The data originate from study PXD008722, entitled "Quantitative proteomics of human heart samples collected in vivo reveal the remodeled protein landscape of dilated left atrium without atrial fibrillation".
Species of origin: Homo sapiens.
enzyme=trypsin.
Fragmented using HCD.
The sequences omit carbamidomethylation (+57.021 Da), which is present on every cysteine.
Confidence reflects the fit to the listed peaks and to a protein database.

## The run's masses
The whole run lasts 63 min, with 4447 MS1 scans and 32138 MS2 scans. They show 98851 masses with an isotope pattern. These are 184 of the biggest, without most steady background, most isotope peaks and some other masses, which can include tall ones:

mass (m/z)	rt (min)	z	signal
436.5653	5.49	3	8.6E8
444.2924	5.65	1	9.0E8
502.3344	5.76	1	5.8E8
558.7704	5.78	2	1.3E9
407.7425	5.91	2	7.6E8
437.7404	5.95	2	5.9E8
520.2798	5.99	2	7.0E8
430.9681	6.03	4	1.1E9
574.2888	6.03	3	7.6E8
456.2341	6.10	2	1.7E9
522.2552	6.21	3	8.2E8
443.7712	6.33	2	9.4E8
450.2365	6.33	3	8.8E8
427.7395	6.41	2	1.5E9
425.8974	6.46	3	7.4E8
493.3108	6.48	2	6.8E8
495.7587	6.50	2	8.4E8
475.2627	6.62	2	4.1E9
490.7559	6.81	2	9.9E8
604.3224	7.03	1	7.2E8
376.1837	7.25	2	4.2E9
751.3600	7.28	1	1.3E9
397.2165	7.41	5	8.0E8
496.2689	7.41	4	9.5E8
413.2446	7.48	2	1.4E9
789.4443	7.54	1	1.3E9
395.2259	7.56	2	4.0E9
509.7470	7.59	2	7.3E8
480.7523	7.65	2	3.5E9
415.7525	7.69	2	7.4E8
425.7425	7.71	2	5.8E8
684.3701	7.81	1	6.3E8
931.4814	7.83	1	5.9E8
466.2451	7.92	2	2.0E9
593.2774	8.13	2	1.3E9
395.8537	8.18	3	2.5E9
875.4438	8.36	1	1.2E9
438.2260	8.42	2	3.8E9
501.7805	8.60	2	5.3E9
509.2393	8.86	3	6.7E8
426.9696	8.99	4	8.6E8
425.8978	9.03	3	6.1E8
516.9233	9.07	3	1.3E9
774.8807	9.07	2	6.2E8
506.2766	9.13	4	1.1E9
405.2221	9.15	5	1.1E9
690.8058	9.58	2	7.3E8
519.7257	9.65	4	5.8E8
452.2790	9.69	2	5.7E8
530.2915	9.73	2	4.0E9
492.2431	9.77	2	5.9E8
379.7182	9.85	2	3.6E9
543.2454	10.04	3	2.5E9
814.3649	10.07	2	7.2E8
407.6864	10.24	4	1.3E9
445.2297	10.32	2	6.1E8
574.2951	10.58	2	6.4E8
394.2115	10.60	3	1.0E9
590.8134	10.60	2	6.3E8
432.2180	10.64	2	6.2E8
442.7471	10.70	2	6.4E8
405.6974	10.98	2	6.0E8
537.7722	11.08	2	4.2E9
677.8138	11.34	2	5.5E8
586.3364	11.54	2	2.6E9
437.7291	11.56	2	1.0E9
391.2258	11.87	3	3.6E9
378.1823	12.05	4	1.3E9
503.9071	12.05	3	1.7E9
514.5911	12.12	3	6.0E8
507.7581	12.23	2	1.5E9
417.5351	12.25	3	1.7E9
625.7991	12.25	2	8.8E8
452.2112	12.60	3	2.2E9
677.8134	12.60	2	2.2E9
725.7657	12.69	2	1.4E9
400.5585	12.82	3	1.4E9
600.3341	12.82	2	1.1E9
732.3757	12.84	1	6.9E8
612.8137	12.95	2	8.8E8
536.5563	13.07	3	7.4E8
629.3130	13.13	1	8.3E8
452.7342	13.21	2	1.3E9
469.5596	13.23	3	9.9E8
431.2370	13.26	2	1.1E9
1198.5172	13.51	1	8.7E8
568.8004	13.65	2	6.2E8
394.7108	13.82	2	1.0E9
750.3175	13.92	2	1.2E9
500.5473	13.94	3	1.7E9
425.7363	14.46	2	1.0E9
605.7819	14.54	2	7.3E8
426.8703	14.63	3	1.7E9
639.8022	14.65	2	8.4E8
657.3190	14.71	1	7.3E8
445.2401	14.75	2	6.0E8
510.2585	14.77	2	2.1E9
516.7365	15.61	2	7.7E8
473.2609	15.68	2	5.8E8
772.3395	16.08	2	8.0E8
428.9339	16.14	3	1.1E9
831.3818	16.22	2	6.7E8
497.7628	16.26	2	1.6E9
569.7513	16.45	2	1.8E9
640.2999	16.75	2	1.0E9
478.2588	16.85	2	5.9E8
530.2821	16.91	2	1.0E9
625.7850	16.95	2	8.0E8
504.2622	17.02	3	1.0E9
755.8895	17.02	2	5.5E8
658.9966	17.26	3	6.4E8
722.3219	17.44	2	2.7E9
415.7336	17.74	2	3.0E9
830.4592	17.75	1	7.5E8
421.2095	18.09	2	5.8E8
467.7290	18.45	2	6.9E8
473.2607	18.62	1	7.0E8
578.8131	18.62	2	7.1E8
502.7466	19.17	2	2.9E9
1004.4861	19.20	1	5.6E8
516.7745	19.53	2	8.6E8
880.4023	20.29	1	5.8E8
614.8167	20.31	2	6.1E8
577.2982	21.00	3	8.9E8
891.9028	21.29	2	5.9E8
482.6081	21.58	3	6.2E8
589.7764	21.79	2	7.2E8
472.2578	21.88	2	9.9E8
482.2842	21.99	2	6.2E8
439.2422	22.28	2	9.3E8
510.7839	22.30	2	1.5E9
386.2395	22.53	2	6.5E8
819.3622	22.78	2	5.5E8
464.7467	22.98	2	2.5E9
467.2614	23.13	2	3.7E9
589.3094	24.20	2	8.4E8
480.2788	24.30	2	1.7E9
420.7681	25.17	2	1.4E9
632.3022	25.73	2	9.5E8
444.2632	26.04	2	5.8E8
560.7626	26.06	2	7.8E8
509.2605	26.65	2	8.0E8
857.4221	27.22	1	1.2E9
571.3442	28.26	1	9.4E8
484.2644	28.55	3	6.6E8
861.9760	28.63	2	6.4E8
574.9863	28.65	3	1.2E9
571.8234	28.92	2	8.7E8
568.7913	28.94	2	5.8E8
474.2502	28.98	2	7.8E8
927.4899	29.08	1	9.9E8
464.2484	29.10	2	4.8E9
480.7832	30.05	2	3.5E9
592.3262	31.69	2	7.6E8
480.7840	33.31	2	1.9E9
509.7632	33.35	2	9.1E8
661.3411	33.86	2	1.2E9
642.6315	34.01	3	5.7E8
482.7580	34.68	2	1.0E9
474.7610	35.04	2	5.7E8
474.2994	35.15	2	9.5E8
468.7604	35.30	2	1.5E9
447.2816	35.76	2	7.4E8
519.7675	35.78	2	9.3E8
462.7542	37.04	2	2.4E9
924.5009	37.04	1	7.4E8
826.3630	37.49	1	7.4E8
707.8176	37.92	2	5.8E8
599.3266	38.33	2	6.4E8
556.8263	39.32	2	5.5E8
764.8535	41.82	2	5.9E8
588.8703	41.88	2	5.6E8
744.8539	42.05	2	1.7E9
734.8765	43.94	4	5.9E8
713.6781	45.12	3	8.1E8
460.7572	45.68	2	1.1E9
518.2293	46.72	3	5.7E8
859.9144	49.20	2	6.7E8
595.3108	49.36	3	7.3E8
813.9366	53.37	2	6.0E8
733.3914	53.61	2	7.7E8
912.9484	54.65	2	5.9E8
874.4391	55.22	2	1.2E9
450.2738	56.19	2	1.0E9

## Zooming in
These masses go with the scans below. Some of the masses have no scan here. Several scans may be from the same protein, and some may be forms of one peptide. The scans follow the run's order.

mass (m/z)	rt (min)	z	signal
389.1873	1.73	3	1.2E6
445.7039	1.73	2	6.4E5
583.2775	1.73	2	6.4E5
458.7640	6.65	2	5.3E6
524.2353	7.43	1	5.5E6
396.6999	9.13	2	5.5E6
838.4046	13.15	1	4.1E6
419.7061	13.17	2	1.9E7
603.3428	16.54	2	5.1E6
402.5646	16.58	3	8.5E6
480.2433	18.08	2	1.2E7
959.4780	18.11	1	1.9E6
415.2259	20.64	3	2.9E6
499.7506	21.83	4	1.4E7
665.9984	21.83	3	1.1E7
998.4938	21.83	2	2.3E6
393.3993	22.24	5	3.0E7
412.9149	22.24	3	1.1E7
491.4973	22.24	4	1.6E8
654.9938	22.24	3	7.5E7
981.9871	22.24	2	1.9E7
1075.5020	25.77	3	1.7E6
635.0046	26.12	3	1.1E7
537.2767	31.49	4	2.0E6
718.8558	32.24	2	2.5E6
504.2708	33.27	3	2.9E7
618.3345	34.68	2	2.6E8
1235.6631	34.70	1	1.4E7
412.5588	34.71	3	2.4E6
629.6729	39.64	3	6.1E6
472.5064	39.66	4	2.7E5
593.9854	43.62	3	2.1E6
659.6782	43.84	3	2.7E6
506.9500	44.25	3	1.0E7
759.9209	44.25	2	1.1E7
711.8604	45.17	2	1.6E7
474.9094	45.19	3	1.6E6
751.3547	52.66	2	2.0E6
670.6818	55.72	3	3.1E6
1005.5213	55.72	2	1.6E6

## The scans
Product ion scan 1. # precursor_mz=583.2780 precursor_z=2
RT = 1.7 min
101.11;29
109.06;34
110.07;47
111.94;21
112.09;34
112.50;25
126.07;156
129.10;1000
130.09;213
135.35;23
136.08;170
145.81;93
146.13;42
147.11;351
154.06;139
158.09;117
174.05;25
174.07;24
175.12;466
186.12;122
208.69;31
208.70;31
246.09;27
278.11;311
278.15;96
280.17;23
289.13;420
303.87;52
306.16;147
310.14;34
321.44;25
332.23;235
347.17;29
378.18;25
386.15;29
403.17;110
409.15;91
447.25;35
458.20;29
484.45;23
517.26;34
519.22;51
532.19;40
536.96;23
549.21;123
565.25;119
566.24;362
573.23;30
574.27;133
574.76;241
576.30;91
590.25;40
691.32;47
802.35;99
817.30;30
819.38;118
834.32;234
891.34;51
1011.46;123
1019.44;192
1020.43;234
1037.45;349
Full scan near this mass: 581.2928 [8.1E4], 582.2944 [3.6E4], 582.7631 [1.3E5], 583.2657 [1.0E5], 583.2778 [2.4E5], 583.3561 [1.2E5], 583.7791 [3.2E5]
Peaks accounted for:
mz,ion
147.11,y_1 +K
332.23,y_3 +GK
447.25,y_4 +D
576.30,y_5 +E
691.32,y_6 +D
819.38,y_7 +Q
1037.45,y_8 +W(diox)
519.22,y_8(2+)
347.17,b_2 +KW(diox)
590.25,b_4 +QD
834.32,b_6 +ED
891.34,b_7 +G
1019.44,b_8 +K
129.10,y_1-18
130.09,y_1-17
802.35,y_7-17
1020.43,y_8-17
458.20,b_3-17
573.23,b_4-17
817.30,b_6-17
409.15,b_6-17(2+)
101.11,a_1
574.27,precursor-18(2+)
574.76,precursor-17(2+)
Putative IDs:
#1 KW(diox)QDEDGKK, good

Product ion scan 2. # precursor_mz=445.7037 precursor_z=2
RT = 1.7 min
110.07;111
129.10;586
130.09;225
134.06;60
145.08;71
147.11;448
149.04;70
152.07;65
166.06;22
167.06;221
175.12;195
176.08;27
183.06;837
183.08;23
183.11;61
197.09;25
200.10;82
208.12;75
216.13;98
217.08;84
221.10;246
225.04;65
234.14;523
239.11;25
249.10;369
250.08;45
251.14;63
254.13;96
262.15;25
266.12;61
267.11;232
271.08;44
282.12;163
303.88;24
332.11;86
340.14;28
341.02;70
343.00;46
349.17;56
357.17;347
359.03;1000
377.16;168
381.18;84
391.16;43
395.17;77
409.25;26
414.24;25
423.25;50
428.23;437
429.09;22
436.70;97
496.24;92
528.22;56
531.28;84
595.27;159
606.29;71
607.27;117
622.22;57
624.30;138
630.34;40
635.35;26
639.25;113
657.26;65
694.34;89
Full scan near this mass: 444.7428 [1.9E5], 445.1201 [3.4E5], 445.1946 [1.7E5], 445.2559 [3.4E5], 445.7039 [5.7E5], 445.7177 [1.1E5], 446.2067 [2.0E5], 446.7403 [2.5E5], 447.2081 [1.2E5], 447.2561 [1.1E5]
Peaks accounted for:
mz,ion
147.11,y_1 +K
234.14,y_2 +S
349.17,y_3 +D
496.24,y_4 +F
624.30,y_5 +Q
381.18,y_6(2+) +H
267.11,b_2 +EH
395.17,b_3 +Q
657.26,b_5 +FD
129.10,y_1-18
130.09,y_1-17
216.13,y_2-18
606.29,y_5-18
607.27,y_5-17
249.10,b_2-18
377.16,b_3-18
639.25,b_5-18
239.11,a_2
436.70,precursor-18(2+)
391.16,internal QFD
528.22,internal HQFD
110.07,immonium H
Putative IDs:
#1 EHQFDSK, firm

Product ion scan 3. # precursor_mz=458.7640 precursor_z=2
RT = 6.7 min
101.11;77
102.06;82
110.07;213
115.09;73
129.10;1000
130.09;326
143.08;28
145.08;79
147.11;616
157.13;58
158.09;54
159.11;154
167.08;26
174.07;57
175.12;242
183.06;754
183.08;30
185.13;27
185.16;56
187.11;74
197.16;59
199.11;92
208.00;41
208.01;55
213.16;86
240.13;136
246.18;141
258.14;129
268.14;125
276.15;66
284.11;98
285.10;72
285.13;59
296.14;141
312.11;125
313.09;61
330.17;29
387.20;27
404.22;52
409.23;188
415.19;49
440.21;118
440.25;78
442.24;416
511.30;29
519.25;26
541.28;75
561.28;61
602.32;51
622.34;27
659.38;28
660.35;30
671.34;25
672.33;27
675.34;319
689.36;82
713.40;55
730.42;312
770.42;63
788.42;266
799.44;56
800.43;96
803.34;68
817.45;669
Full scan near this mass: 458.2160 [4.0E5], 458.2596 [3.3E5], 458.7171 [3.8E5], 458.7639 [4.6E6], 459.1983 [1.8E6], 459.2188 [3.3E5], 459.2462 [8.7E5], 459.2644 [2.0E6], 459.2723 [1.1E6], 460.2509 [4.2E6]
Peaks accounted for:
mz,ion
147.11,y_1 +K
659.38,y_5
730.42,y_6 +A
817.45,y_7 +S
409.23,y_7(2+)
187.11,b_2 +VS
258.14,b_3 +A
770.42,b_7
129.10,y_1-18
130.09,y_1-17
713.40,y_6-17
799.44,y_7-18
800.43,y_7-17
240.13,b_3-18
159.11,a_2
101.11,immonium K
102.06,immonium E
Putative IDs:
#1 VSAERLNK, good

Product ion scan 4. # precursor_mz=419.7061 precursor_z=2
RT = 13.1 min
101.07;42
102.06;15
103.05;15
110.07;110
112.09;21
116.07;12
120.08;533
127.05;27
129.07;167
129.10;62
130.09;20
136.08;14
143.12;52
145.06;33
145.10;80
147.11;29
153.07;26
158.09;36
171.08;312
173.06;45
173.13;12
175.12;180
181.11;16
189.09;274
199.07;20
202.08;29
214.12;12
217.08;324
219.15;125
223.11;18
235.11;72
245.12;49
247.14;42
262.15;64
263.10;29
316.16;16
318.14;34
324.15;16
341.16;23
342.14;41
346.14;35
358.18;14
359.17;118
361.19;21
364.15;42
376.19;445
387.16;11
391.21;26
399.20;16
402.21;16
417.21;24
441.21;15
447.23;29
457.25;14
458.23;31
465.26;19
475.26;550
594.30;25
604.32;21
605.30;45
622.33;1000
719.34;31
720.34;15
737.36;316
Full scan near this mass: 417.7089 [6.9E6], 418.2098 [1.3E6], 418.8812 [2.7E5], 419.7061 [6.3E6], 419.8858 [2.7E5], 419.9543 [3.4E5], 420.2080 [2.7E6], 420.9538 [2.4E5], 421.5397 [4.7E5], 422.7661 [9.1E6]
Peaks accounted for:
mz,ion
175.12,y_1 +R
262.15,y_2 +S
376.19,y_3 +N
475.26,y_4 +V
622.33,y_5 +F
737.36,y_6 +D
217.08,b_2 +TD
364.15,b_3 +F
158.09,y_1-17
245.12,y_2-17
358.18,y_3-18
359.17,y_3-17
457.25,y_4-18
458.23,y_4-17
604.32,y_5-18
605.30,y_5-17
719.34,y_6-18
720.34,y_6-17
199.07,b_2-18
346.14,b_3-18
189.09,a_2
202.08,internal NS
214.12,internal VN
219.15,internal FV-28
235.11,internal DF-28
247.14,internal FV
263.10,internal DF
361.19,internal FVN
112.09,immonium R-17
120.08,immonium F
Putative IDs:
#1 TDFVNSR, firm

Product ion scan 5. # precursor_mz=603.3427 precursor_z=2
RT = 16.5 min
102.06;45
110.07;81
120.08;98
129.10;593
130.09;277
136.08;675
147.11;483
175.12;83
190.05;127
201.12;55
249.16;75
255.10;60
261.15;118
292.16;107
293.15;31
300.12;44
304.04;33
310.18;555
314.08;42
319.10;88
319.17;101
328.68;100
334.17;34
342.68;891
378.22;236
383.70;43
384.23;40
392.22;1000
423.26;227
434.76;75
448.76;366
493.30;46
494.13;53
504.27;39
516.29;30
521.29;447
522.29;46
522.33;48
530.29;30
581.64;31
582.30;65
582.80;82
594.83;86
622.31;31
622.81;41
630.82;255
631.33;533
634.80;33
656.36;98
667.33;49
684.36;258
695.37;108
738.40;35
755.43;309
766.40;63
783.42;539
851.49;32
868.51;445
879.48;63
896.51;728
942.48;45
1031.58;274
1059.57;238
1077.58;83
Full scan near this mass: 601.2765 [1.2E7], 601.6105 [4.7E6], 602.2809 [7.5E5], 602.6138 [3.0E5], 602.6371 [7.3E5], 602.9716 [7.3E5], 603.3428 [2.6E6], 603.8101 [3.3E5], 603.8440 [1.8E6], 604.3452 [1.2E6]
Peaks accounted for:
mz,ion
147.11,y_1 +K
310.18,y_2 +Y
423.26,y_3 +L
384.23,b_3 +RLN
521.29,b_4 +H
261.15,b_4(2+)
684.36,b_5 +Y
342.68,b_5(2+)
783.42,b_6 +V
392.22,b_6(2+)
896.51,b_7 +L
448.76,b_7(2+)
1059.57,b_8 +Y
530.29,b_8(2+)
129.10,y_1-18
130.09,y_1-17
292.16,y_2-18
293.15,y_2-17
504.27,b_4-17
667.33,b_5-17
334.17,b_5-17(2+)
766.40,b_6-17
383.70,b_6-17(2+)
879.48,b_7-17
493.30,a_4
656.36,a_5
755.43,a_6
868.51,a_7
1031.58,a_8
594.83,precursor-17(2+)
110.07,immonium H
136.08,immonium Y
Putative IDs:
#1 RLNHYVLYK, firm

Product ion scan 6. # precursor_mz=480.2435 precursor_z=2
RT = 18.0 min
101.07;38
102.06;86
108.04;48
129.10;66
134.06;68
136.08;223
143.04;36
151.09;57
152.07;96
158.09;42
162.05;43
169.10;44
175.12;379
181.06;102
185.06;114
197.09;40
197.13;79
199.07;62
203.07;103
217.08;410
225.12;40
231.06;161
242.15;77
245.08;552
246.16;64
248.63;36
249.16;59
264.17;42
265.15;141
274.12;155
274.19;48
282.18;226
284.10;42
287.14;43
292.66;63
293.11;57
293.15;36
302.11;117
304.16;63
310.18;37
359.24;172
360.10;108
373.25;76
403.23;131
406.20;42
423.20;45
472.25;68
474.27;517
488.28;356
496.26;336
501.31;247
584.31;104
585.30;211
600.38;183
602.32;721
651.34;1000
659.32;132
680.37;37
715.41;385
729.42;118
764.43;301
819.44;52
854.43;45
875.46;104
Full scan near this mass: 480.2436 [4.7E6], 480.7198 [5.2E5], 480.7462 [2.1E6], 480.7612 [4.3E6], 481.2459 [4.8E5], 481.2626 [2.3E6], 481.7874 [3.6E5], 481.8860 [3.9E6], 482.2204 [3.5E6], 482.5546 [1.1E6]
Peaks accounted for:
mz,ion
175.12,y_1 +R
304.16,y_2 +E
403.23,y_3 +V
474.27,y_4 +A
602.32,y_5 +Q
715.41,y_6 +I
245.08,b_2 +DE
158.09,y_1-17
287.14,y_2-17
584.31,y_5-18
585.30,y_5-17
292.66,y_5-18(2+)
217.08,a_2
101.07,immonium Q
102.06,immonium E
Putative IDs:
#1 DEIQAVER, firm

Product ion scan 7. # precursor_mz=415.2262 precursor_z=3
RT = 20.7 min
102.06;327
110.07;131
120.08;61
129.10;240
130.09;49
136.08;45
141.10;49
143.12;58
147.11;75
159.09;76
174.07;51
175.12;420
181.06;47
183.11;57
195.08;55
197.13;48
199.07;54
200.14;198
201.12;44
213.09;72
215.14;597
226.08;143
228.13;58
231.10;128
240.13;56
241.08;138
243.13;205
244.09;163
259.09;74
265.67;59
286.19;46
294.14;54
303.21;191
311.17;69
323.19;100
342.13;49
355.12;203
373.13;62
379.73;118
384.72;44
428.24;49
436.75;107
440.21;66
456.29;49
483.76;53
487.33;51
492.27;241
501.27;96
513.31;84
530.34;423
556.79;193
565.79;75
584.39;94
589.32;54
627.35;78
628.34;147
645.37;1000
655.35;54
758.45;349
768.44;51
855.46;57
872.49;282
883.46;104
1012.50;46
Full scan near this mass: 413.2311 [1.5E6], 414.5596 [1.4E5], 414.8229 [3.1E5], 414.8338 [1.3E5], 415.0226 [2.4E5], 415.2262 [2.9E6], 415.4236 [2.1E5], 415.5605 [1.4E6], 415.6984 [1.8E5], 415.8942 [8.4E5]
Peaks accounted for:
mz,ion
175.12,y_1 +R
303.21,y_2 +K
530.34,y_4 +NI
265.67,y_4(2+)
645.37,y_5 +D
323.19,y_5(2+)
758.45,y_6 +I
379.73,y_6(2+)
872.49,y_7 +N
436.75,y_7(2+)
501.27,y_8(2+) +E
565.79,y_9(2+) +E
243.13,b_2 +LE
286.19,y_2-17
200.14,y_3-17(2+)
513.31,y_4-17
627.35,y_5-18
628.34,y_5-17
855.46,y_7-17
428.24,y_7-17(2+)
492.27,y_8-18(2+)
556.79,y_9-18(2+)
215.14,a_2
226.08,internal EN-18
228.13,internal NI
231.10,internal EE-28
241.08,internal EE-18
244.09,internal EN
259.09,internal EE
355.12,internal EEN-18
373.13,internal EEN
102.06,immonium E
Putative IDs:
#1 LEENIDNIKR, firm

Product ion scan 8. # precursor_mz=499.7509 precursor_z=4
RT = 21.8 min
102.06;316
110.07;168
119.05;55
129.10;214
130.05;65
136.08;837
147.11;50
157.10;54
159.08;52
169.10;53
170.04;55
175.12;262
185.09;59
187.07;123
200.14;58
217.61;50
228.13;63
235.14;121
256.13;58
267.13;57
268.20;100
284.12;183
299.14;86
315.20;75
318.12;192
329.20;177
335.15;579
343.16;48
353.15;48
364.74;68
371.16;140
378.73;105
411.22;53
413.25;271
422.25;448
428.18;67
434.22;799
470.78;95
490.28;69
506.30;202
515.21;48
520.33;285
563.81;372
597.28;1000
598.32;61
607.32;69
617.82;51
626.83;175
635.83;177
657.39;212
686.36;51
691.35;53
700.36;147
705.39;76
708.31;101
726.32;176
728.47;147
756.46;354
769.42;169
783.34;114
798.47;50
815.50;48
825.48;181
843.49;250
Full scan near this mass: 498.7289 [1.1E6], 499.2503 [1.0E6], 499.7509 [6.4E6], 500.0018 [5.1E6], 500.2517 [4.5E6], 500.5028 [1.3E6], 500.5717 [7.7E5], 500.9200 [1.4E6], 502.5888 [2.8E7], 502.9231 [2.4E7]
Peaks accounted for:
mz,ion
175.12,y_1 +R
335.15,y_2 +C
434.22,y_3 +V
217.61,y_3(2+)
597.28,y_4 +Y
299.14,y_4(2+)
726.32,y_5 +E
783.34,y_6 +G
520.33,b_4
657.39,b_5 +H
329.20,b_5(2+)
756.46,b_6 +V
378.73,b_6(2+)
843.49,b_7 +S
422.25,b_7(2+)
470.78,b_8(2+) +P
506.30,b_9(2+) +A
563.81,b_10(2+) +D
607.32,b_11(2+) +S
635.83,b_12(2+) +G
700.36,b_13(2+) +E
318.12,y_2-17
708.31,y_5-18
825.48,b_7-18
413.25,b_7-18(2+)
598.32,b_11-18(2+)
626.83,b_12-18(2+)
691.35,b_13-18(2+)
728.47,a_6
815.50,a_7
157.10,internal SP-28
159.08,internal AD-28
169.10,internal PA
185.09,internal SP
187.07,internal AD
256.13,internal SPA
284.12,internal PAD
371.16,internal SPAD
428.18,internal PADSG
102.06,immonium E
110.07,immonium H
136.08,immonium Y
Putative IDs:
#1 LRLHHVSPADSGEYVCR, firm

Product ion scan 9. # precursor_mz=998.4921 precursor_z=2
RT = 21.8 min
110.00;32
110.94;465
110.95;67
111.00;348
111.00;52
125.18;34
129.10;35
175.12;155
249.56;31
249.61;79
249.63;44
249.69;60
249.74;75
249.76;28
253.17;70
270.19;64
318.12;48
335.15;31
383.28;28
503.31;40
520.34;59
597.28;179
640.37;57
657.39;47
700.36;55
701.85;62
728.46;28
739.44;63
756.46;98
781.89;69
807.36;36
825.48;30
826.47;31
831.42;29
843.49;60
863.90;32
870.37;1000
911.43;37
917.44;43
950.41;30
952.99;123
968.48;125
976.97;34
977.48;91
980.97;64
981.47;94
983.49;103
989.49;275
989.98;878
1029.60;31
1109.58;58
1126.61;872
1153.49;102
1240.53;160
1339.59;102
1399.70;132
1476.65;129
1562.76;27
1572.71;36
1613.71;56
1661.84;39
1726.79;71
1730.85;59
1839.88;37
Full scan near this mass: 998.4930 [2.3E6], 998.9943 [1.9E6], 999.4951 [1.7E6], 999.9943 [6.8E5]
The same neutral mass as scan 8, at another charge and at about the same time. Recurring here: that scan's b_4, b_5, b_6, b_7, b_13(2+), y_1, y_2 and y_4.
Peaks accounted for:
mz,ion
175.12,y_1 +R
335.15,y_2 +C
597.28,y_4 +YV
870.37,y_7 +SGE
1153.49,y_10 +PAD
1240.53,y_11 +S
1339.59,y_12 +V
1476.65,y_13 +H
1613.71,y_14 +H
807.36,y_14(2+)
1726.79,y_15 +L
863.90,y_15(2+)
270.19,b_2 +LR
383.28,b_3 +L
520.34,b_4 +H
657.39,b_5 +H
756.46,b_6 +V
843.49,b_7 +S
1126.61,b_10 +PAD
1399.70,b_13 +SGE
700.36,b_13(2+)
1562.76,b_14 +Y
781.89,b_14(2+)
1661.84,b_15 +V
831.42,b_15(2+)
911.43,b_16(2+) +C
318.12,y_2-17
253.17,b_2-17
503.31,b_4-17
640.37,b_5-17
739.44,b_6-17
825.48,b_7-18
826.47,b_7-17
1109.58,b_10-17
728.46,a_6
989.49,precursor-18(2+)
989.98,precursor-17(2+)
Putative IDs:
#1 LRLHHVSPADSGEYVCR, firm

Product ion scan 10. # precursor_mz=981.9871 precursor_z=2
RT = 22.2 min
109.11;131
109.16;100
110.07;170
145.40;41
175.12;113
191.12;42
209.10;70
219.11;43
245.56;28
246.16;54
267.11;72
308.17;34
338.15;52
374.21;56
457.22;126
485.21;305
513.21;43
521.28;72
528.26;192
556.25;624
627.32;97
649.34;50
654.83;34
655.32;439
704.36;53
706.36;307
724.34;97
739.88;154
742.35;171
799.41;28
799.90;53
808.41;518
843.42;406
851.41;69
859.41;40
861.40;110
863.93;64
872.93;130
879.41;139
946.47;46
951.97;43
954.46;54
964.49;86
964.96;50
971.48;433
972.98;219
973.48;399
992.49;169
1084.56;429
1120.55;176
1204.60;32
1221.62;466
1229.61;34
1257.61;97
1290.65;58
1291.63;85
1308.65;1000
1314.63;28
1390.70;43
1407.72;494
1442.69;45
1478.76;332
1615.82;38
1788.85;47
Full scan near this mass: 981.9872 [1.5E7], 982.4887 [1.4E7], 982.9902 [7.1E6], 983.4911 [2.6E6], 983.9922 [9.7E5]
Peaks accounted for:
mz,ion
175.12,y_1 +R
246.16,y_2 +A
374.21,y_3 +Q
521.28,y_4 +F
649.34,y_5 +Q
706.36,y_6 +G
843.42,y_7 +H
971.48,y_8 +Q
1084.56,y_9 +L
1221.62,y_10 +H
1308.65,y_11 +S
654.83,y_11(2+)
1407.72,y_12 +V
704.36,y_12(2+)
1478.76,y_13 +A
739.88,y_13(2+)
1615.82,y_14 +H
808.41,y_14(2+)
872.93,y_15(2+) +E
946.47,y_16(2+) +F
219.11,b_2 +AF
485.21,b_4 +EH
556.25,b_5 +A
655.32,b_6 +V
742.35,b_7 +S
879.41,b_8 +H
992.49,b_9 +L
1120.55,b_10 +Q
1257.61,b_11 +H
1314.63,b_12 +G
1442.69,b_13 +Q
859.41,b_15(2+) +FQ
1788.85,b_16 +A
954.46,y_8-17
1204.60,y_10-17
1290.65,y_11-18
1291.63,y_11-17
1390.70,y_12-17
799.41,y_14-18(2+)
799.90,y_14-17(2+)
863.93,y_15-18(2+)
724.34,b_7-18
861.40,b_8-18
191.12,a_2
457.22,a_4
528.26,a_5
627.32,a_6
851.41,a_8
1229.61,a_11
972.98,precursor-18(2+)
973.48,precursor-17(2+)
209.10,internal HA
267.11,internal EH
308.17,internal HAV
338.15,internal EHA
110.07,immonium H
Putative IDs:
#1 AFEHAVSHLQHGQFQAR, firm

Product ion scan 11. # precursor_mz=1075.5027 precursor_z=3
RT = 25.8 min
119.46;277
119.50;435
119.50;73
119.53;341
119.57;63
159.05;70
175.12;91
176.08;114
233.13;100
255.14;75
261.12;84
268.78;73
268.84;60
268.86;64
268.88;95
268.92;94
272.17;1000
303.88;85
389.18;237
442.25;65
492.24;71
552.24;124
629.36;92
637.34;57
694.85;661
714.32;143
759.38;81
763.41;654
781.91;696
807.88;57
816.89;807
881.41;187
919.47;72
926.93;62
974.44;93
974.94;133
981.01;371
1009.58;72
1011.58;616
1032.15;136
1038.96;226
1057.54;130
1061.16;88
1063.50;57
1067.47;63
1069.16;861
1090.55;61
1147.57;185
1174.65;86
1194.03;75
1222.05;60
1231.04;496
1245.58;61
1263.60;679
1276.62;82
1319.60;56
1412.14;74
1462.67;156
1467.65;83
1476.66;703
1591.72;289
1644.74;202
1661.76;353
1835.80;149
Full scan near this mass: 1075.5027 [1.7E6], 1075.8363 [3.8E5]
Peaks accounted for:
mz,ion
175.12,y_1 +R
272.17,y_2 +P
763.41,y_7
1090.55,y_10 +PTE
1147.57,y_11 +G
1276.62,y_12 +E
1462.67,y_14 +GE
1591.72,y_15 +E
1835.80,y_17 +ED
1222.05,y_23(2+)
1032.15,y_30(3+)
442.25,b_3 +ERR
637.34,b_13(2+)
694.85,b_14(2+) +D
759.38,b_15(2+) +E
816.89,b_16(2+) +D
881.41,b_17(2+) +E
974.44,b_19(2+) +GE
1038.96,b_20(2+) +E
1067.47,b_21(2+) +G
1231.04,b_24(2+) +PTE
1412.14,b_28(2+)
1476.66,b_29(2+) +E
255.14,y_2-17
807.88,b_16-18(2+)
1467.65,b_29-18(2+)
1069.16,precursor-18(3+)
492.24,internal PPPAE
974.94,b_19(2+) iso1
Putative IDs:
#1 ERRPGGAGGPPIQDEDEGEEGPTEPPPAEPR selected as M+1, good

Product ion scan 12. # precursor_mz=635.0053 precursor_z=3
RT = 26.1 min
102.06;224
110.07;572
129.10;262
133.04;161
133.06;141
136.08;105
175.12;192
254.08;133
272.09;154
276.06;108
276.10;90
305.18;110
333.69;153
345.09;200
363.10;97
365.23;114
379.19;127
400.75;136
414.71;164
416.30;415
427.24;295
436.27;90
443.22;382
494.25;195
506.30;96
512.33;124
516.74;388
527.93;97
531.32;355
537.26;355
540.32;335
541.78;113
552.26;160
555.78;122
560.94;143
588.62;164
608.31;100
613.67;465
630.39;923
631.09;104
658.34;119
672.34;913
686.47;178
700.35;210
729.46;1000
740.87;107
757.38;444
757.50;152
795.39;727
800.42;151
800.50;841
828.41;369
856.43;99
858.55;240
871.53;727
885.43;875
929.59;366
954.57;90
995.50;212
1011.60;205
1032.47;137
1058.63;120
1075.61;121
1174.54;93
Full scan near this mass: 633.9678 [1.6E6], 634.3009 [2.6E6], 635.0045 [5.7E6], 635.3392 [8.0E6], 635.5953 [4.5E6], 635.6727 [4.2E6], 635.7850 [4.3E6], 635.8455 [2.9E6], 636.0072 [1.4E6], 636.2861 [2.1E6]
Peaks accounted for:
mz,ion
175.12,y_1 +R
416.30,y_3 +KI
531.32,y_4 +D
630.39,y_5 +V
729.46,y_6 +V
365.23,y_6(2+)
800.50,y_7 +A
400.75,y_7(2+)
871.53,y_8 +A
436.27,y_8(2+)
427.24,b_4
540.32,b_5 +L
700.35,b_6 +C
757.38,b_7 +G
379.19,b_7(2+)
828.41,b_8 +A
414.71,b_8(2+)
885.43,b_9 +G
443.22,b_9(2+)
1032.47,b_10 +M(ox)
516.74,b_10(2+)
552.26,b_11(2+) +A
1174.54,b_12 +A
954.57,y_9-64
1011.60,y_10-64
856.43,b_17-17(2+)
512.33,a_5
800.42,a_8
613.67,precursor-64(3+)
276.10,internal AGM(ox)
133.04,immonium C(cam)
Putative IDs:
#1 RAAQLCGAGM(ox)AAVVDKIR, firm

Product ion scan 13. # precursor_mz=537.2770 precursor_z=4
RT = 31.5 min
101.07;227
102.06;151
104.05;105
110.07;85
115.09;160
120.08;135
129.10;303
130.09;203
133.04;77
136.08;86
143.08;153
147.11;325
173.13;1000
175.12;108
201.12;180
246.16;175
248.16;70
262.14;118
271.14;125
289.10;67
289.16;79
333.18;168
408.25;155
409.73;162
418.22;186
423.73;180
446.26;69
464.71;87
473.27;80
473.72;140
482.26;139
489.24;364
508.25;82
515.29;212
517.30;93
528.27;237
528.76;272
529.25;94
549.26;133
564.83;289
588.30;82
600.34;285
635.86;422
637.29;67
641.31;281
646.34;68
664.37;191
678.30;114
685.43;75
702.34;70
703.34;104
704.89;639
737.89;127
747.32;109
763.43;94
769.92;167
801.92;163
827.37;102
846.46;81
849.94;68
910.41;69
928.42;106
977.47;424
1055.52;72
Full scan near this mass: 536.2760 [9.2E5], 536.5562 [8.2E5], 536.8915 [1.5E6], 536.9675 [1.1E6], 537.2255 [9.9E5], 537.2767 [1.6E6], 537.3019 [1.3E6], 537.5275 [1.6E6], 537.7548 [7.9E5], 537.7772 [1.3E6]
Peaks accounted for:
mz,ion
175.12,y_1 +R
289.16,y_2 +N
408.25,y_6(2+)
515.29,y_8(2+) +VD
564.83,y_9(2+) +V
600.34,y_10(2+) +A
635.86,y_11(2+) +A
737.89,y_13(2+) +GM(ox)
801.92,y_15(2+) +GA
588.30,y_16(3+) +C
143.08,b_2 +AA
271.14,b_3 +Q
769.92,y_15-64(2+)
115.09,a_2
289.10,internal CGA
101.07,immonium Q
102.06,immonium E
104.05,immonium M
133.04,immonium C(cam)
Putative IDs:
#1 AAQLCGAGM(ox)AAVVDKIRENR, firm

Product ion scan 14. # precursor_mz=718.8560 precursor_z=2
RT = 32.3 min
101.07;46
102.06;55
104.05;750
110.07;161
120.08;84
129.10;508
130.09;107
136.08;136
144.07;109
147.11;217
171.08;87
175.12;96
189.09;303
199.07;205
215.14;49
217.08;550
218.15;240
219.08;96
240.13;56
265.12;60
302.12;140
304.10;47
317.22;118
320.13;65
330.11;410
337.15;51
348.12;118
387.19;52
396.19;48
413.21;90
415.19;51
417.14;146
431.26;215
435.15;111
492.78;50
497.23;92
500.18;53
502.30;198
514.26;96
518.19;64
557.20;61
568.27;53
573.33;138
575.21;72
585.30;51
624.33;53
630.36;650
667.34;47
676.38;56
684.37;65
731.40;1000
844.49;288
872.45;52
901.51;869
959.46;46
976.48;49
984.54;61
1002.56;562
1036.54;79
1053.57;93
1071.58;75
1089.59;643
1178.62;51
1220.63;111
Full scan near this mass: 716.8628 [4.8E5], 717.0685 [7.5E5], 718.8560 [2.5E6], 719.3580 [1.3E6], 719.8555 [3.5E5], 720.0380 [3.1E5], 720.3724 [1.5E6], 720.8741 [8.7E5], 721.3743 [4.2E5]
Peaks accounted for:
mz,ion
147.11,y_1 +K
218.15,y_2 +A
317.22,y_3 +V
431.26,y_4 +N
502.30,y_5 +A
573.33,y_6 +A
630.36,y_7 +G
731.40,y_8 +T
844.49,y_9 +L
901.51,y_10 +G
1002.56,y_11 +T
1089.59,y_12 +S
1220.63,y_13 +M
217.08,b_2 +DT
348.12,b_3 +M
435.15,b_4 +S
129.10,y_1-18
130.09,y_1-17
984.54,y_11-18
492.78,y_11-18(2+)
1071.58,y_12-18
199.07,b_2-18
330.11,b_3-18
417.14,b_4-18
518.19,b_5-18
575.21,b_6-18
189.09,a_2
320.13,a_3
215.14,internal LT
219.08,internal MS
104.05,immonium M
Putative IDs:
#1 DTMSTGLTGAANVAK, firm

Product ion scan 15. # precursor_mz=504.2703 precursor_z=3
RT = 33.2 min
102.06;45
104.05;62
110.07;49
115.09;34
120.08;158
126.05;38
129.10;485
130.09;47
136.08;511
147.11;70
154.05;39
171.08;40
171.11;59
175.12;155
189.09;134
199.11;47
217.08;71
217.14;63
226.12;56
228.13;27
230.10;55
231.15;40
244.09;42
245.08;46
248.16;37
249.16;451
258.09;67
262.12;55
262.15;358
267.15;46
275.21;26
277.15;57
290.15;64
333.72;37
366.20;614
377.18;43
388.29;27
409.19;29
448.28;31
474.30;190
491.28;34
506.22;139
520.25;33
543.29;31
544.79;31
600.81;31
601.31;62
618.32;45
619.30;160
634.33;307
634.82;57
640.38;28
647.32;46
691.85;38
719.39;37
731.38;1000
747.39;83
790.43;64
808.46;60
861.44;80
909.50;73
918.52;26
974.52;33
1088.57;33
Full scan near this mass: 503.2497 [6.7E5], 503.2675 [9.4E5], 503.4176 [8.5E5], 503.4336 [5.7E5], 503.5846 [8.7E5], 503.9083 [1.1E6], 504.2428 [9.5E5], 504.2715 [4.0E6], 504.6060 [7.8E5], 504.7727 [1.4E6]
Peaks accounted for:
mz,ion
175.12,y_1 +R
262.15,y_2 +S
377.18,y_3 +D
506.22,y_4 +E
619.30,y_5 +L
747.39,y_6 +K
861.44,y_7 +N
974.52,y_8 +L
1088.57,y_9 +N
544.79,y_9(2+)
618.32,y_10(2+) +F
691.85,y_11(2+) +F
520.25,b_4-17
102.06,immonium E
120.08,immonium F
Putative IDs:
#1 KFFNLNKLEDSR, firm
Further peaks fit a co-eluting peptide: SEDEMKASEDLKK, 3+, precursor 503.91. Ions: y_1 147.11, b_2 217.08, y_2 275.21, y_3 388.29, y_6 719.39, y_7 790.43, y_8 918.52

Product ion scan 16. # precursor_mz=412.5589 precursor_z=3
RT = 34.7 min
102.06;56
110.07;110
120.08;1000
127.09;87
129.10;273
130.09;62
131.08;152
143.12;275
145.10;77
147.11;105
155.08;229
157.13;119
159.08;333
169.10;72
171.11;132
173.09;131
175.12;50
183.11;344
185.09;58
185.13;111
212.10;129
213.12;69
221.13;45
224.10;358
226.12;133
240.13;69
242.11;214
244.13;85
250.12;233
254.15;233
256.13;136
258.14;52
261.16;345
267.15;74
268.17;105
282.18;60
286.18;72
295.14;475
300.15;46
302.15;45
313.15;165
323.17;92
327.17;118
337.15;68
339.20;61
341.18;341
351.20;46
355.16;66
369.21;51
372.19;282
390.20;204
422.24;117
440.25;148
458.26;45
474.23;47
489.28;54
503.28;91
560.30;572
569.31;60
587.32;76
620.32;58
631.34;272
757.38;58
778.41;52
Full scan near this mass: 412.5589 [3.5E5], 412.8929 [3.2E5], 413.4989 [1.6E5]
Peaks accounted for:
mz,ion
147.11,y_1 +K
261.16,y_2 +N
131.08,y_2(2+)
390.20,y_3 +E
503.28,y_4 +I
560.30,y_5 +G
631.34,y_6 +A
778.41,y_7 +F
185.13,b_2 +LA
286.18,b_3 +T
458.26,b_5 +AT
129.10,y_1-18
130.09,y_1-17
244.13,y_2-17
372.19,y_3-18
268.17,b_3-18
339.20,b_4-18
440.25,b_5-18
587.32,b_6-18
157.13,a_2
300.15,internal GIE
102.06,immonium E
120.08,immonium F
Putative IDs:
#1 LATATFAGIENK, firm

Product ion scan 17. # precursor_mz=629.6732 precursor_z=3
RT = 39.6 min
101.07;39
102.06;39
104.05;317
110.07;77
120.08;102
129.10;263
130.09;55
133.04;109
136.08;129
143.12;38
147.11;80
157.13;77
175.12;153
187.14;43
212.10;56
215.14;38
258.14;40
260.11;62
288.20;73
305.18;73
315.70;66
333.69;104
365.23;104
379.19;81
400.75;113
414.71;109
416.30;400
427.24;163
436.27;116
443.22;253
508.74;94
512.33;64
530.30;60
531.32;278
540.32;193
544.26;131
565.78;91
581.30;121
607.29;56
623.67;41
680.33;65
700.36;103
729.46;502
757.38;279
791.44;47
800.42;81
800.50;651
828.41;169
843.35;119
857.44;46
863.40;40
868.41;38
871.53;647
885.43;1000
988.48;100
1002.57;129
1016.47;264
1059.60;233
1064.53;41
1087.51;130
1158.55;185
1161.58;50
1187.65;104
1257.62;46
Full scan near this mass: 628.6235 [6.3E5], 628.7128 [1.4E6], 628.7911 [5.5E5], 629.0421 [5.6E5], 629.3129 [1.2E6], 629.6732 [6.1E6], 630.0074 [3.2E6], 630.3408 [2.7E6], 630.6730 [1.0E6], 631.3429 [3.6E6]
Against scan 12, the neutral mass is about 16.00 Da lighter. Shared peaks include scan 12's y_3, y_4, y_6, y_6(2+), y_7, y_7(2+), y_8 and y_8(2+). Shifted by that mass, divided by the ion's charge: that scan's b_10 to 1016.47, b_10(2+) to 508.74, b_11(2+) to 544.26, b_12 to 1158.55.
Peaks accounted for:
mz,ion
175.12,y_1 +R
288.20,y_2 +I
416.30,y_3 +K
531.32,y_4 +D
315.70,y_5(2+) +V
729.46,y_6 +V
365.23,y_6(2+)
800.50,y_7 +A
400.75,y_7(2+)
871.53,y_8 +A
436.27,y_8(2+)
1002.57,y_9 +M
1059.60,y_10 +G
530.30,y_10(2+)
1187.65,y_12 +GA
427.24,b_4
540.32,b_5 +L
700.36,b_6 +C
757.38,b_7 +G
379.19,b_7(2+)
828.41,b_8 +A
414.71,b_8(2+)
885.43,b_9 +G
443.22,b_9(2+)
1016.47,b_10 +M
508.74,b_10(2+)
1087.51,b_11 +A
544.26,b_11(2+)
1158.55,b_12 +A
1257.62,b_13 +V
857.44,y_17-17(2+)
868.41,b_9-17
512.33,a_5
800.42,a_8
988.48,a_10
623.67,precursor-18(3+)
260.11,internal AGM
101.07,immonium Q
104.05,immonium M
133.04,immonium C(cam)
Putative IDs:
#1 RAAQLCGAGMAAVVDKIR, firm

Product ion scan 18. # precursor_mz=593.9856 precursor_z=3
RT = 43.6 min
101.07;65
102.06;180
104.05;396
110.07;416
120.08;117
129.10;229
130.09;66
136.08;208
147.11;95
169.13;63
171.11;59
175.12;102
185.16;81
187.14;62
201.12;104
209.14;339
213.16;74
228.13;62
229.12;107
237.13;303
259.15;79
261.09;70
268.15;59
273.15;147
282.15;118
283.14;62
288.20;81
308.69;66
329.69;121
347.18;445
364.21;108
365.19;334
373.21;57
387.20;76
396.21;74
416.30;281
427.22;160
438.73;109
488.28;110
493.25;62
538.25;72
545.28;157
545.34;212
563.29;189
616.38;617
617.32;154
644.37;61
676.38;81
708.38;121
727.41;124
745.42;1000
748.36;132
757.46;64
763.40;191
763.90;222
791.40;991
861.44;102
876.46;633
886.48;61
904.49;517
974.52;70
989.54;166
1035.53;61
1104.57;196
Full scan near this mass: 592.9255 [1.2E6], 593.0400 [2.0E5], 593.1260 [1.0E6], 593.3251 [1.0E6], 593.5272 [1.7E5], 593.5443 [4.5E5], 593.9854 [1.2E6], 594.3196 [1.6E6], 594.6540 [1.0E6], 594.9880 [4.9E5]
Peaks accounted for:
mz,ion
147.11,y_1 +K
416.30,y_3 +LR
545.34,y_4 +E
616.38,y_5 +A
308.69,y_5(2+)
745.42,y_6 +E
373.21,y_6(2+)
876.46,y_7 +M
438.73,y_7(2+)
989.54,y_8 +L
1104.57,y_9 +D
708.38,y_12(2+) +PTL
237.13,b_2 +HV
365.19,b_3 +Q
563.29,b_5 +PT
282.15,b_5(2+)
676.38,b_6 +L
791.40,b_7 +D
396.21,b_7(2+)
904.49,b_8 +L
1035.53,b_9 +M
129.10,y_1-18
130.09,y_1-17
727.41,y_6-18
364.21,y_6-18(2+)
763.40,y_13-18(2+)
763.90,y_13-17(2+)
347.18,b_3-18
545.28,b_5-18
273.15,b_5-18(2+)
329.69,b_6-18(2+)
387.20,b_7-18(2+)
886.48,b_8-18
209.14,a_2
201.12,internal LD-28
228.13,internal VQ
229.12,internal LD
261.09,internal ME
427.22,internal PTLD
101.07,immonium Q
102.06,immonium E
104.05,immonium M
110.07,immonium H
Putative IDs:
#1 HVQPTLDLMEAELRK, firm

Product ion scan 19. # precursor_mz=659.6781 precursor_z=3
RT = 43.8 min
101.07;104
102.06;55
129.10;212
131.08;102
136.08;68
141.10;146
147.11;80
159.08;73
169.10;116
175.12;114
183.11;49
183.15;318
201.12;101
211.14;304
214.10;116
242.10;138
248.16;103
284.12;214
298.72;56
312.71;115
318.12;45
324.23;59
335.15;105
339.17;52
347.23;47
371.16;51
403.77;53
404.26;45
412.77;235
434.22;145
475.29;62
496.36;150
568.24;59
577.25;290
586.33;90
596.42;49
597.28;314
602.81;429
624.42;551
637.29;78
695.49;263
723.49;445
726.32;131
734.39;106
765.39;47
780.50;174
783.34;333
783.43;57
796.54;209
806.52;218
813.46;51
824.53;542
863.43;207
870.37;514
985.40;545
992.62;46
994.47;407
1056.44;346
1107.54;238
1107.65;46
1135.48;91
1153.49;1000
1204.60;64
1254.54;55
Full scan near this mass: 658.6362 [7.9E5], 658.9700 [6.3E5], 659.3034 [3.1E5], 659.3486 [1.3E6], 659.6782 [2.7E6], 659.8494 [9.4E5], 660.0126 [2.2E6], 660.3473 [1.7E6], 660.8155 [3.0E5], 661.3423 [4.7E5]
Peaks accounted for:
mz,ion
175.12,y_1 +R
335.15,y_2 +C
434.22,y_3 +V
597.28,y_4 +Y
726.32,y_5 +E
783.34,y_6 +G
870.37,y_7 +S
985.40,y_8 +D
1056.44,y_9 +A
1153.49,y_10 +P
577.25,y_10(2+)
1254.54,y_11 +T
496.36,b_4
624.42,b_5 +Q
312.71,b_5(2+)
723.49,b_6 +V
824.53,b_7 +T
412.77,b_7(2+)
992.62,b_9 +PA
1107.65,b_10 +D
318.12,y_2-17
1135.48,y_10-18
568.24,y_10-18(2+)
806.52,b_7-18
403.77,b_7-18(2+)
404.26,b_7-17(2+)
596.42,a_5
695.49,a_6
796.54,a_7
141.10,internal PA-28
169.10,internal PA
183.11,internal VT-18
201.12,internal VT
284.12,internal PAD
371.16,internal PADS
101.07,immonium Q
102.06,immonium E
136.08,immonium Y
Putative IDs:
#1 LRLLQVTPADSGEYVCR, firm
Further peaks fit a co-eluting peptide: LPLMECVQVTK, 2+, precursor 659.35. Ions: y_1 147.11, b_2 211.14, y_2 248.16, b_3 324.23, y_3 347.23, y_4 475.29, y_6 734.39, y_7 863.43, y_8 994.47, y_10 1204.60

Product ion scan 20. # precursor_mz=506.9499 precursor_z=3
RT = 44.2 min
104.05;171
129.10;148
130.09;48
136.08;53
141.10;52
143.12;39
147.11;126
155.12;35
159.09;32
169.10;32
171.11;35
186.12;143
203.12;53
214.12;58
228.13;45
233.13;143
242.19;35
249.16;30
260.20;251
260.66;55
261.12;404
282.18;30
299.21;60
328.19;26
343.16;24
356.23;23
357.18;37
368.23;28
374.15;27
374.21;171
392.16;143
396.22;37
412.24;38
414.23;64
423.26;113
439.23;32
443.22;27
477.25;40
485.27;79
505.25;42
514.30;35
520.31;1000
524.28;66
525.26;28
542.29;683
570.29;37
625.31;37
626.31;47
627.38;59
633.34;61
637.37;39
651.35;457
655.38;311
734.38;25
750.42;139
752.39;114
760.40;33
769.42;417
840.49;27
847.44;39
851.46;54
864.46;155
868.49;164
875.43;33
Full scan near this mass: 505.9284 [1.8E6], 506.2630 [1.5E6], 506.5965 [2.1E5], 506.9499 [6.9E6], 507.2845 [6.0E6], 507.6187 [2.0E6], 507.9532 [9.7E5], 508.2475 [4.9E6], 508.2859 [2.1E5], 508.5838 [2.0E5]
Peaks accounted for:
mz,ion
147.11,y_1 +K
260.20,y_2 +I
423.26,y_3 +Y
520.31,y_4 +P
260.66,y_4(2+)
651.35,y_5 +M
750.42,y_6 +V
864.46,y_7 +N
299.21,b_3 +KAV
414.23,b_4 +D
485.27,b_5 +A
542.29,b_6 +G
655.38,b_7 +L
328.19,b_7(2+)
769.42,b_8 +N
868.49,b_9 +V
129.10,y_1-18
130.09,y_1-17
242.19,y_2-18
847.44,y_7-17
282.18,b_3-17
141.10,b_3-18(2+)
396.22,b_4-18
524.28,b_6-18
525.26,b_6-17
637.37,b_7-18
752.39,b_8-17
851.46,b_9-17
514.30,a_6
627.38,a_7
840.49,a_9
143.12,internal AV-28
171.11,internal AV
186.12,internal NV-28
214.12,internal NV
228.13,internal LN
233.13,internal PY-28
261.12,internal PY
343.16,internal VDAG
357.18,internal AVDA
374.21,internal PYI
392.16,internal MPY
505.25,internal MPYI
104.05,immonium M
136.08,immonium Y
Putative IDs:
#1 KAVDAGLNVMPYIK, firm

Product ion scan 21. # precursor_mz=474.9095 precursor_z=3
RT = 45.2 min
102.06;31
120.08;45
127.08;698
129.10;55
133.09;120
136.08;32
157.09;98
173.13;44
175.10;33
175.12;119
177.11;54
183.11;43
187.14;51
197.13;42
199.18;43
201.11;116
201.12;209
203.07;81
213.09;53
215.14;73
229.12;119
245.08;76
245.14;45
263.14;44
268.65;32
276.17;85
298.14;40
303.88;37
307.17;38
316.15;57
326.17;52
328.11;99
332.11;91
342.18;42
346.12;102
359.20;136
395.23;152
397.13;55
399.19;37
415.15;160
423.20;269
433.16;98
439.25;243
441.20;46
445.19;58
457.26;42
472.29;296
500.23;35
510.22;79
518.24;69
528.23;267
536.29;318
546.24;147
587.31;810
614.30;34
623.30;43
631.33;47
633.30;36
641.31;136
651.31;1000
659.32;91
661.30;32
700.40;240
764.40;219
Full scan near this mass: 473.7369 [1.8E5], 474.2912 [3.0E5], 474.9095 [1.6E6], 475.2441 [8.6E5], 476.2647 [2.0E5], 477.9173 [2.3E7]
Peaks accounted for:
mz,ion
175.12,y_1 +R
276.17,y_2 +T
423.20,y_3 +M(ox)
536.29,y_4 +I
268.65,y_4(2+)
651.31,y_5 +D
764.40,y_6 +I
201.12,b_2 +LS
316.15,b_3 +D
445.19,b_4 +E
546.24,b_5 +T
659.32,b_6 +L
359.20,y_3-64
472.29,y_4-64
587.31,y_5-64
633.30,y_5-18
700.40,y_6-64
183.11,b_2-18
298.14,b_3-18
528.23,b_5-18
641.31,b_6-18
173.13,a_2
518.24,a_5
631.33,a_6
187.14,internal TL-28
197.13,internal TL-18
203.07,internal SD
215.14,internal TL
229.12,internal ID
245.08,internal DE
328.11,internal DET-18
332.11,internal SDE
346.12,internal DET
433.16,internal SDET
457.26,internal ETLI
102.06,immonium E
Putative IDs:
#1 LSDETLIDIM(ox)TR, firm

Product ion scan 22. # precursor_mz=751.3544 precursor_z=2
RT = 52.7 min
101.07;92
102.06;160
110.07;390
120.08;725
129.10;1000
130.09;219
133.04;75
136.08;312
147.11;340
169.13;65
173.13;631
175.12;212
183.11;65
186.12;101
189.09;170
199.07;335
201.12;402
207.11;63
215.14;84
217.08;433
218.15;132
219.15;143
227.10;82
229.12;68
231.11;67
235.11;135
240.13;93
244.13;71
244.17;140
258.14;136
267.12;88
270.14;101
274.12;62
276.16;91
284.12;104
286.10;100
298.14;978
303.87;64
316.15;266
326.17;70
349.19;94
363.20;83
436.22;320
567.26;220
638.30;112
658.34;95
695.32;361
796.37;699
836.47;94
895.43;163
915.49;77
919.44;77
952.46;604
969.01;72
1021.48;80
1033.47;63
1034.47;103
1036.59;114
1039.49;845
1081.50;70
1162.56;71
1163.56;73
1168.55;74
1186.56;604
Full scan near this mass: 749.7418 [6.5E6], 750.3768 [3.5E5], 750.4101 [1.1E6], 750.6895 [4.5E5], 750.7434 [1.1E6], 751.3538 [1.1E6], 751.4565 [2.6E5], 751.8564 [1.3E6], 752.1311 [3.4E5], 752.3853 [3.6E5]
Peaks accounted for:
mz,ion
147.11,y_1 +K
218.15,y_2 +A
349.19,y_3 +M
436.22,y_4 +S
567.26,y_5 +M
638.30,y_6 +A
695.32,y_7 +G
796.37,y_8 +T
895.43,y_9 +V
952.46,y_10 +G
1039.49,y_11 +S
1186.56,y_12 +F
217.08,b_2 +DT
316.15,b_3 +V
129.10,y_1-18
130.09,y_1-17
201.12,y_2-17
1021.48,y_11-18
1168.55,y_12-18
199.07,b_2-18
298.14,b_3-18
189.09,a_2
207.11,internal FS-28
235.11,internal FS
240.13,internal GVT-18
244.13,internal SGV
258.14,internal GVT
120.08,immonium F
Putative IDs:
#1 DTVFSGVTGAMSMAK, firm

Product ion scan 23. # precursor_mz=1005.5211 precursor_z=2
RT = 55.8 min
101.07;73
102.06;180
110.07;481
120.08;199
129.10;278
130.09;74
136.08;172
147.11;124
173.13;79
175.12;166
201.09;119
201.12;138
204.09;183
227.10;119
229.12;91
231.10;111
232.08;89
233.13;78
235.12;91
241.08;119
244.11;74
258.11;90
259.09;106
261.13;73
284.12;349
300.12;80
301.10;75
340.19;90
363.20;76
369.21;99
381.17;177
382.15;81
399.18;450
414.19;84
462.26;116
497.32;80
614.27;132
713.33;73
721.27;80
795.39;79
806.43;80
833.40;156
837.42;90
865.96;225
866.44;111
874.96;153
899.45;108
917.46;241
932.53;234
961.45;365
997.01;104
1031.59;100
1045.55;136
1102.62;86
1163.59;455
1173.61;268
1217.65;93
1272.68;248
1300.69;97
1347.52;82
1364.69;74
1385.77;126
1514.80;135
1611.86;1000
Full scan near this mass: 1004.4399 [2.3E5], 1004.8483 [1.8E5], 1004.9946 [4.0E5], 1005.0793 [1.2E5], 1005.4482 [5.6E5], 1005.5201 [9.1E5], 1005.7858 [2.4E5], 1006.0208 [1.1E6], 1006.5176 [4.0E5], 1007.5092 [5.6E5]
Peaks accounted for:
mz,ion
175.12,y_1 +R
833.40,y_7
1045.55,y_9 +LV
1173.61,y_10 +Q
1272.68,y_11 +V
1385.77,y_12 +I
1514.80,y_13 +E
1611.86,y_14 +P
806.43,y_14(2+)
874.96,y_15(2+) +H
399.18,b_3 +FNH
837.42,b_7
865.96,y_15-18(2+)
244.11,b_2-18
381.17,b_3-18
382.15,b_3-17
997.01,precursor-17(2+)
201.09,internal EA
227.10,internal PE
235.12,internal HP
340.19,internal PEI
101.07,immonium Q
102.06,immonium E
110.07,immonium H
120.08,immonium F
Putative IDs:
#1 FNHPEIVQLVSELEAER, firm

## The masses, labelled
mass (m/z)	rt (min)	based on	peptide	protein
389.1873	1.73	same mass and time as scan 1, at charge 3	KW(diox)QDEDGKK	RPL3
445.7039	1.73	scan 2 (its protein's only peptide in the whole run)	EHQFDSK	ANK3 (rests on one peptide)
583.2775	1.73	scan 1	KW(diox)QDEDGKK	RPL3
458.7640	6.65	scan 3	VSAERLNK	HSPG2
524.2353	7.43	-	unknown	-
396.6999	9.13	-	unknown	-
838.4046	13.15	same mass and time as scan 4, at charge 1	TDFVNSR	PKP2
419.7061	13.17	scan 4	TDFVNSR	PKP2
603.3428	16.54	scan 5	RLNHYVLYK	PSMD3
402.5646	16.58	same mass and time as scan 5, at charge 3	RLNHYVLYK	PSMD3
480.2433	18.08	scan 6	DEIQAVER	ACO1
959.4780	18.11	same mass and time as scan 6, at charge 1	DEIQAVER	ACO1
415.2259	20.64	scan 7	LEENIDNIKR	RAD50
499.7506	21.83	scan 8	LRLHHVSPADSGEYVCR	HSPG2
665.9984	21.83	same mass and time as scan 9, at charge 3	LRLHHVSPADSGEYVCR	HSPG2
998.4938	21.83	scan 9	LRLHHVSPADSGEYVCR	HSPG2
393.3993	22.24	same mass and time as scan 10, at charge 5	AFEHAVSHLQHGQFQAR	PLIN4
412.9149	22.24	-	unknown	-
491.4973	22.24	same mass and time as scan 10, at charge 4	AFEHAVSHLQHGQFQAR	PLIN4
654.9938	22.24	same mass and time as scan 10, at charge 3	AFEHAVSHLQHGQFQAR	PLIN4
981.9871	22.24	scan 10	AFEHAVSHLQHGQFQAR	PLIN4
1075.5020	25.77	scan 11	ERRPGGAGGPPIQDEDEGEEGPTEPPPAEPR selected as M+1	PPP1R12C
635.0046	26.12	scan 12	RAAQLCGAGM(ox)AAVVDKIR	HK1
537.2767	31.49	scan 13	AAQLCGAGM(ox)AAVVDKIRENR	HK1
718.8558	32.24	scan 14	DTMSTGLTGAANVAK	PLIN4
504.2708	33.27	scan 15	KFFNLNKLEDSR	ACO1
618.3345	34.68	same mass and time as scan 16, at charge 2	LATATFAGIENK	SLC25A12
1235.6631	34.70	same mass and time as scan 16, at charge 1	LATATFAGIENK	SLC25A12
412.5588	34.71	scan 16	LATATFAGIENK	SLC25A12
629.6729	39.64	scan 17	RAAQLCGAGMAAVVDKIR	HK1
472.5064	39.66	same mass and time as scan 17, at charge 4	RAAQLCGAGMAAVVDKIR	HK1
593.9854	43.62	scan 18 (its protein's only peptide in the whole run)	HVQPTLDLMEAELRK	CSPG4 (rests on one peptide)
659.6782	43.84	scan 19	LRLLQVTPADSGEYVCR	HSPG2
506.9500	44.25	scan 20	KAVDAGLNVMPYIK	ACO1
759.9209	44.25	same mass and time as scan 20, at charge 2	KAVDAGLNVMPYIK	ACO1
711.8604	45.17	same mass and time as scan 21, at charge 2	LSDETLIDIM(ox)TR	HK1
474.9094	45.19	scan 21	LSDETLIDIM(ox)TR	HK1
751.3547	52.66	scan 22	DTVFSGVTGAMSMAK	PLIN4
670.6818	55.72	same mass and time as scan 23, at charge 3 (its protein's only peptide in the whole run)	FNHPEIVQLVSELEAER	HDDC2 (rests on one peptide)
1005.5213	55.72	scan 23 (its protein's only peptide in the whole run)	FNHPEIVQLVSELEAER	HDDC2 (rests on one peptide)

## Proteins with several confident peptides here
- Scans 3, 8, 9 and 19: 3 peptides of Basement membrane-specific heparan sulfate proteoglycan core protein (HSPG2, P98160). These scans cover residues 2488-2504, 2778-2794 and 4016-4023 of its 4391 residues.
- Scans 6, 15 and 20: 3 peptides of Cytoplasmic aconitate hydratase (ACO1, P21399). These scans cover residues 20-31, 455-468 and 594-601 of its 889 residues.
- Scans 10, 14 and 22: 3 peptides of Perilipin-4 (PLIN4, Q96Q06). These scans cover residues 401-415, 995-1009 and 1206-1222 of its 1371 residues.
- Scans 12, 13, 17 and 21: 3 peptides of Hexokinase-1 (HK1, P19367). These scans cover residues 31-42 and 829-849 of its 917 residues.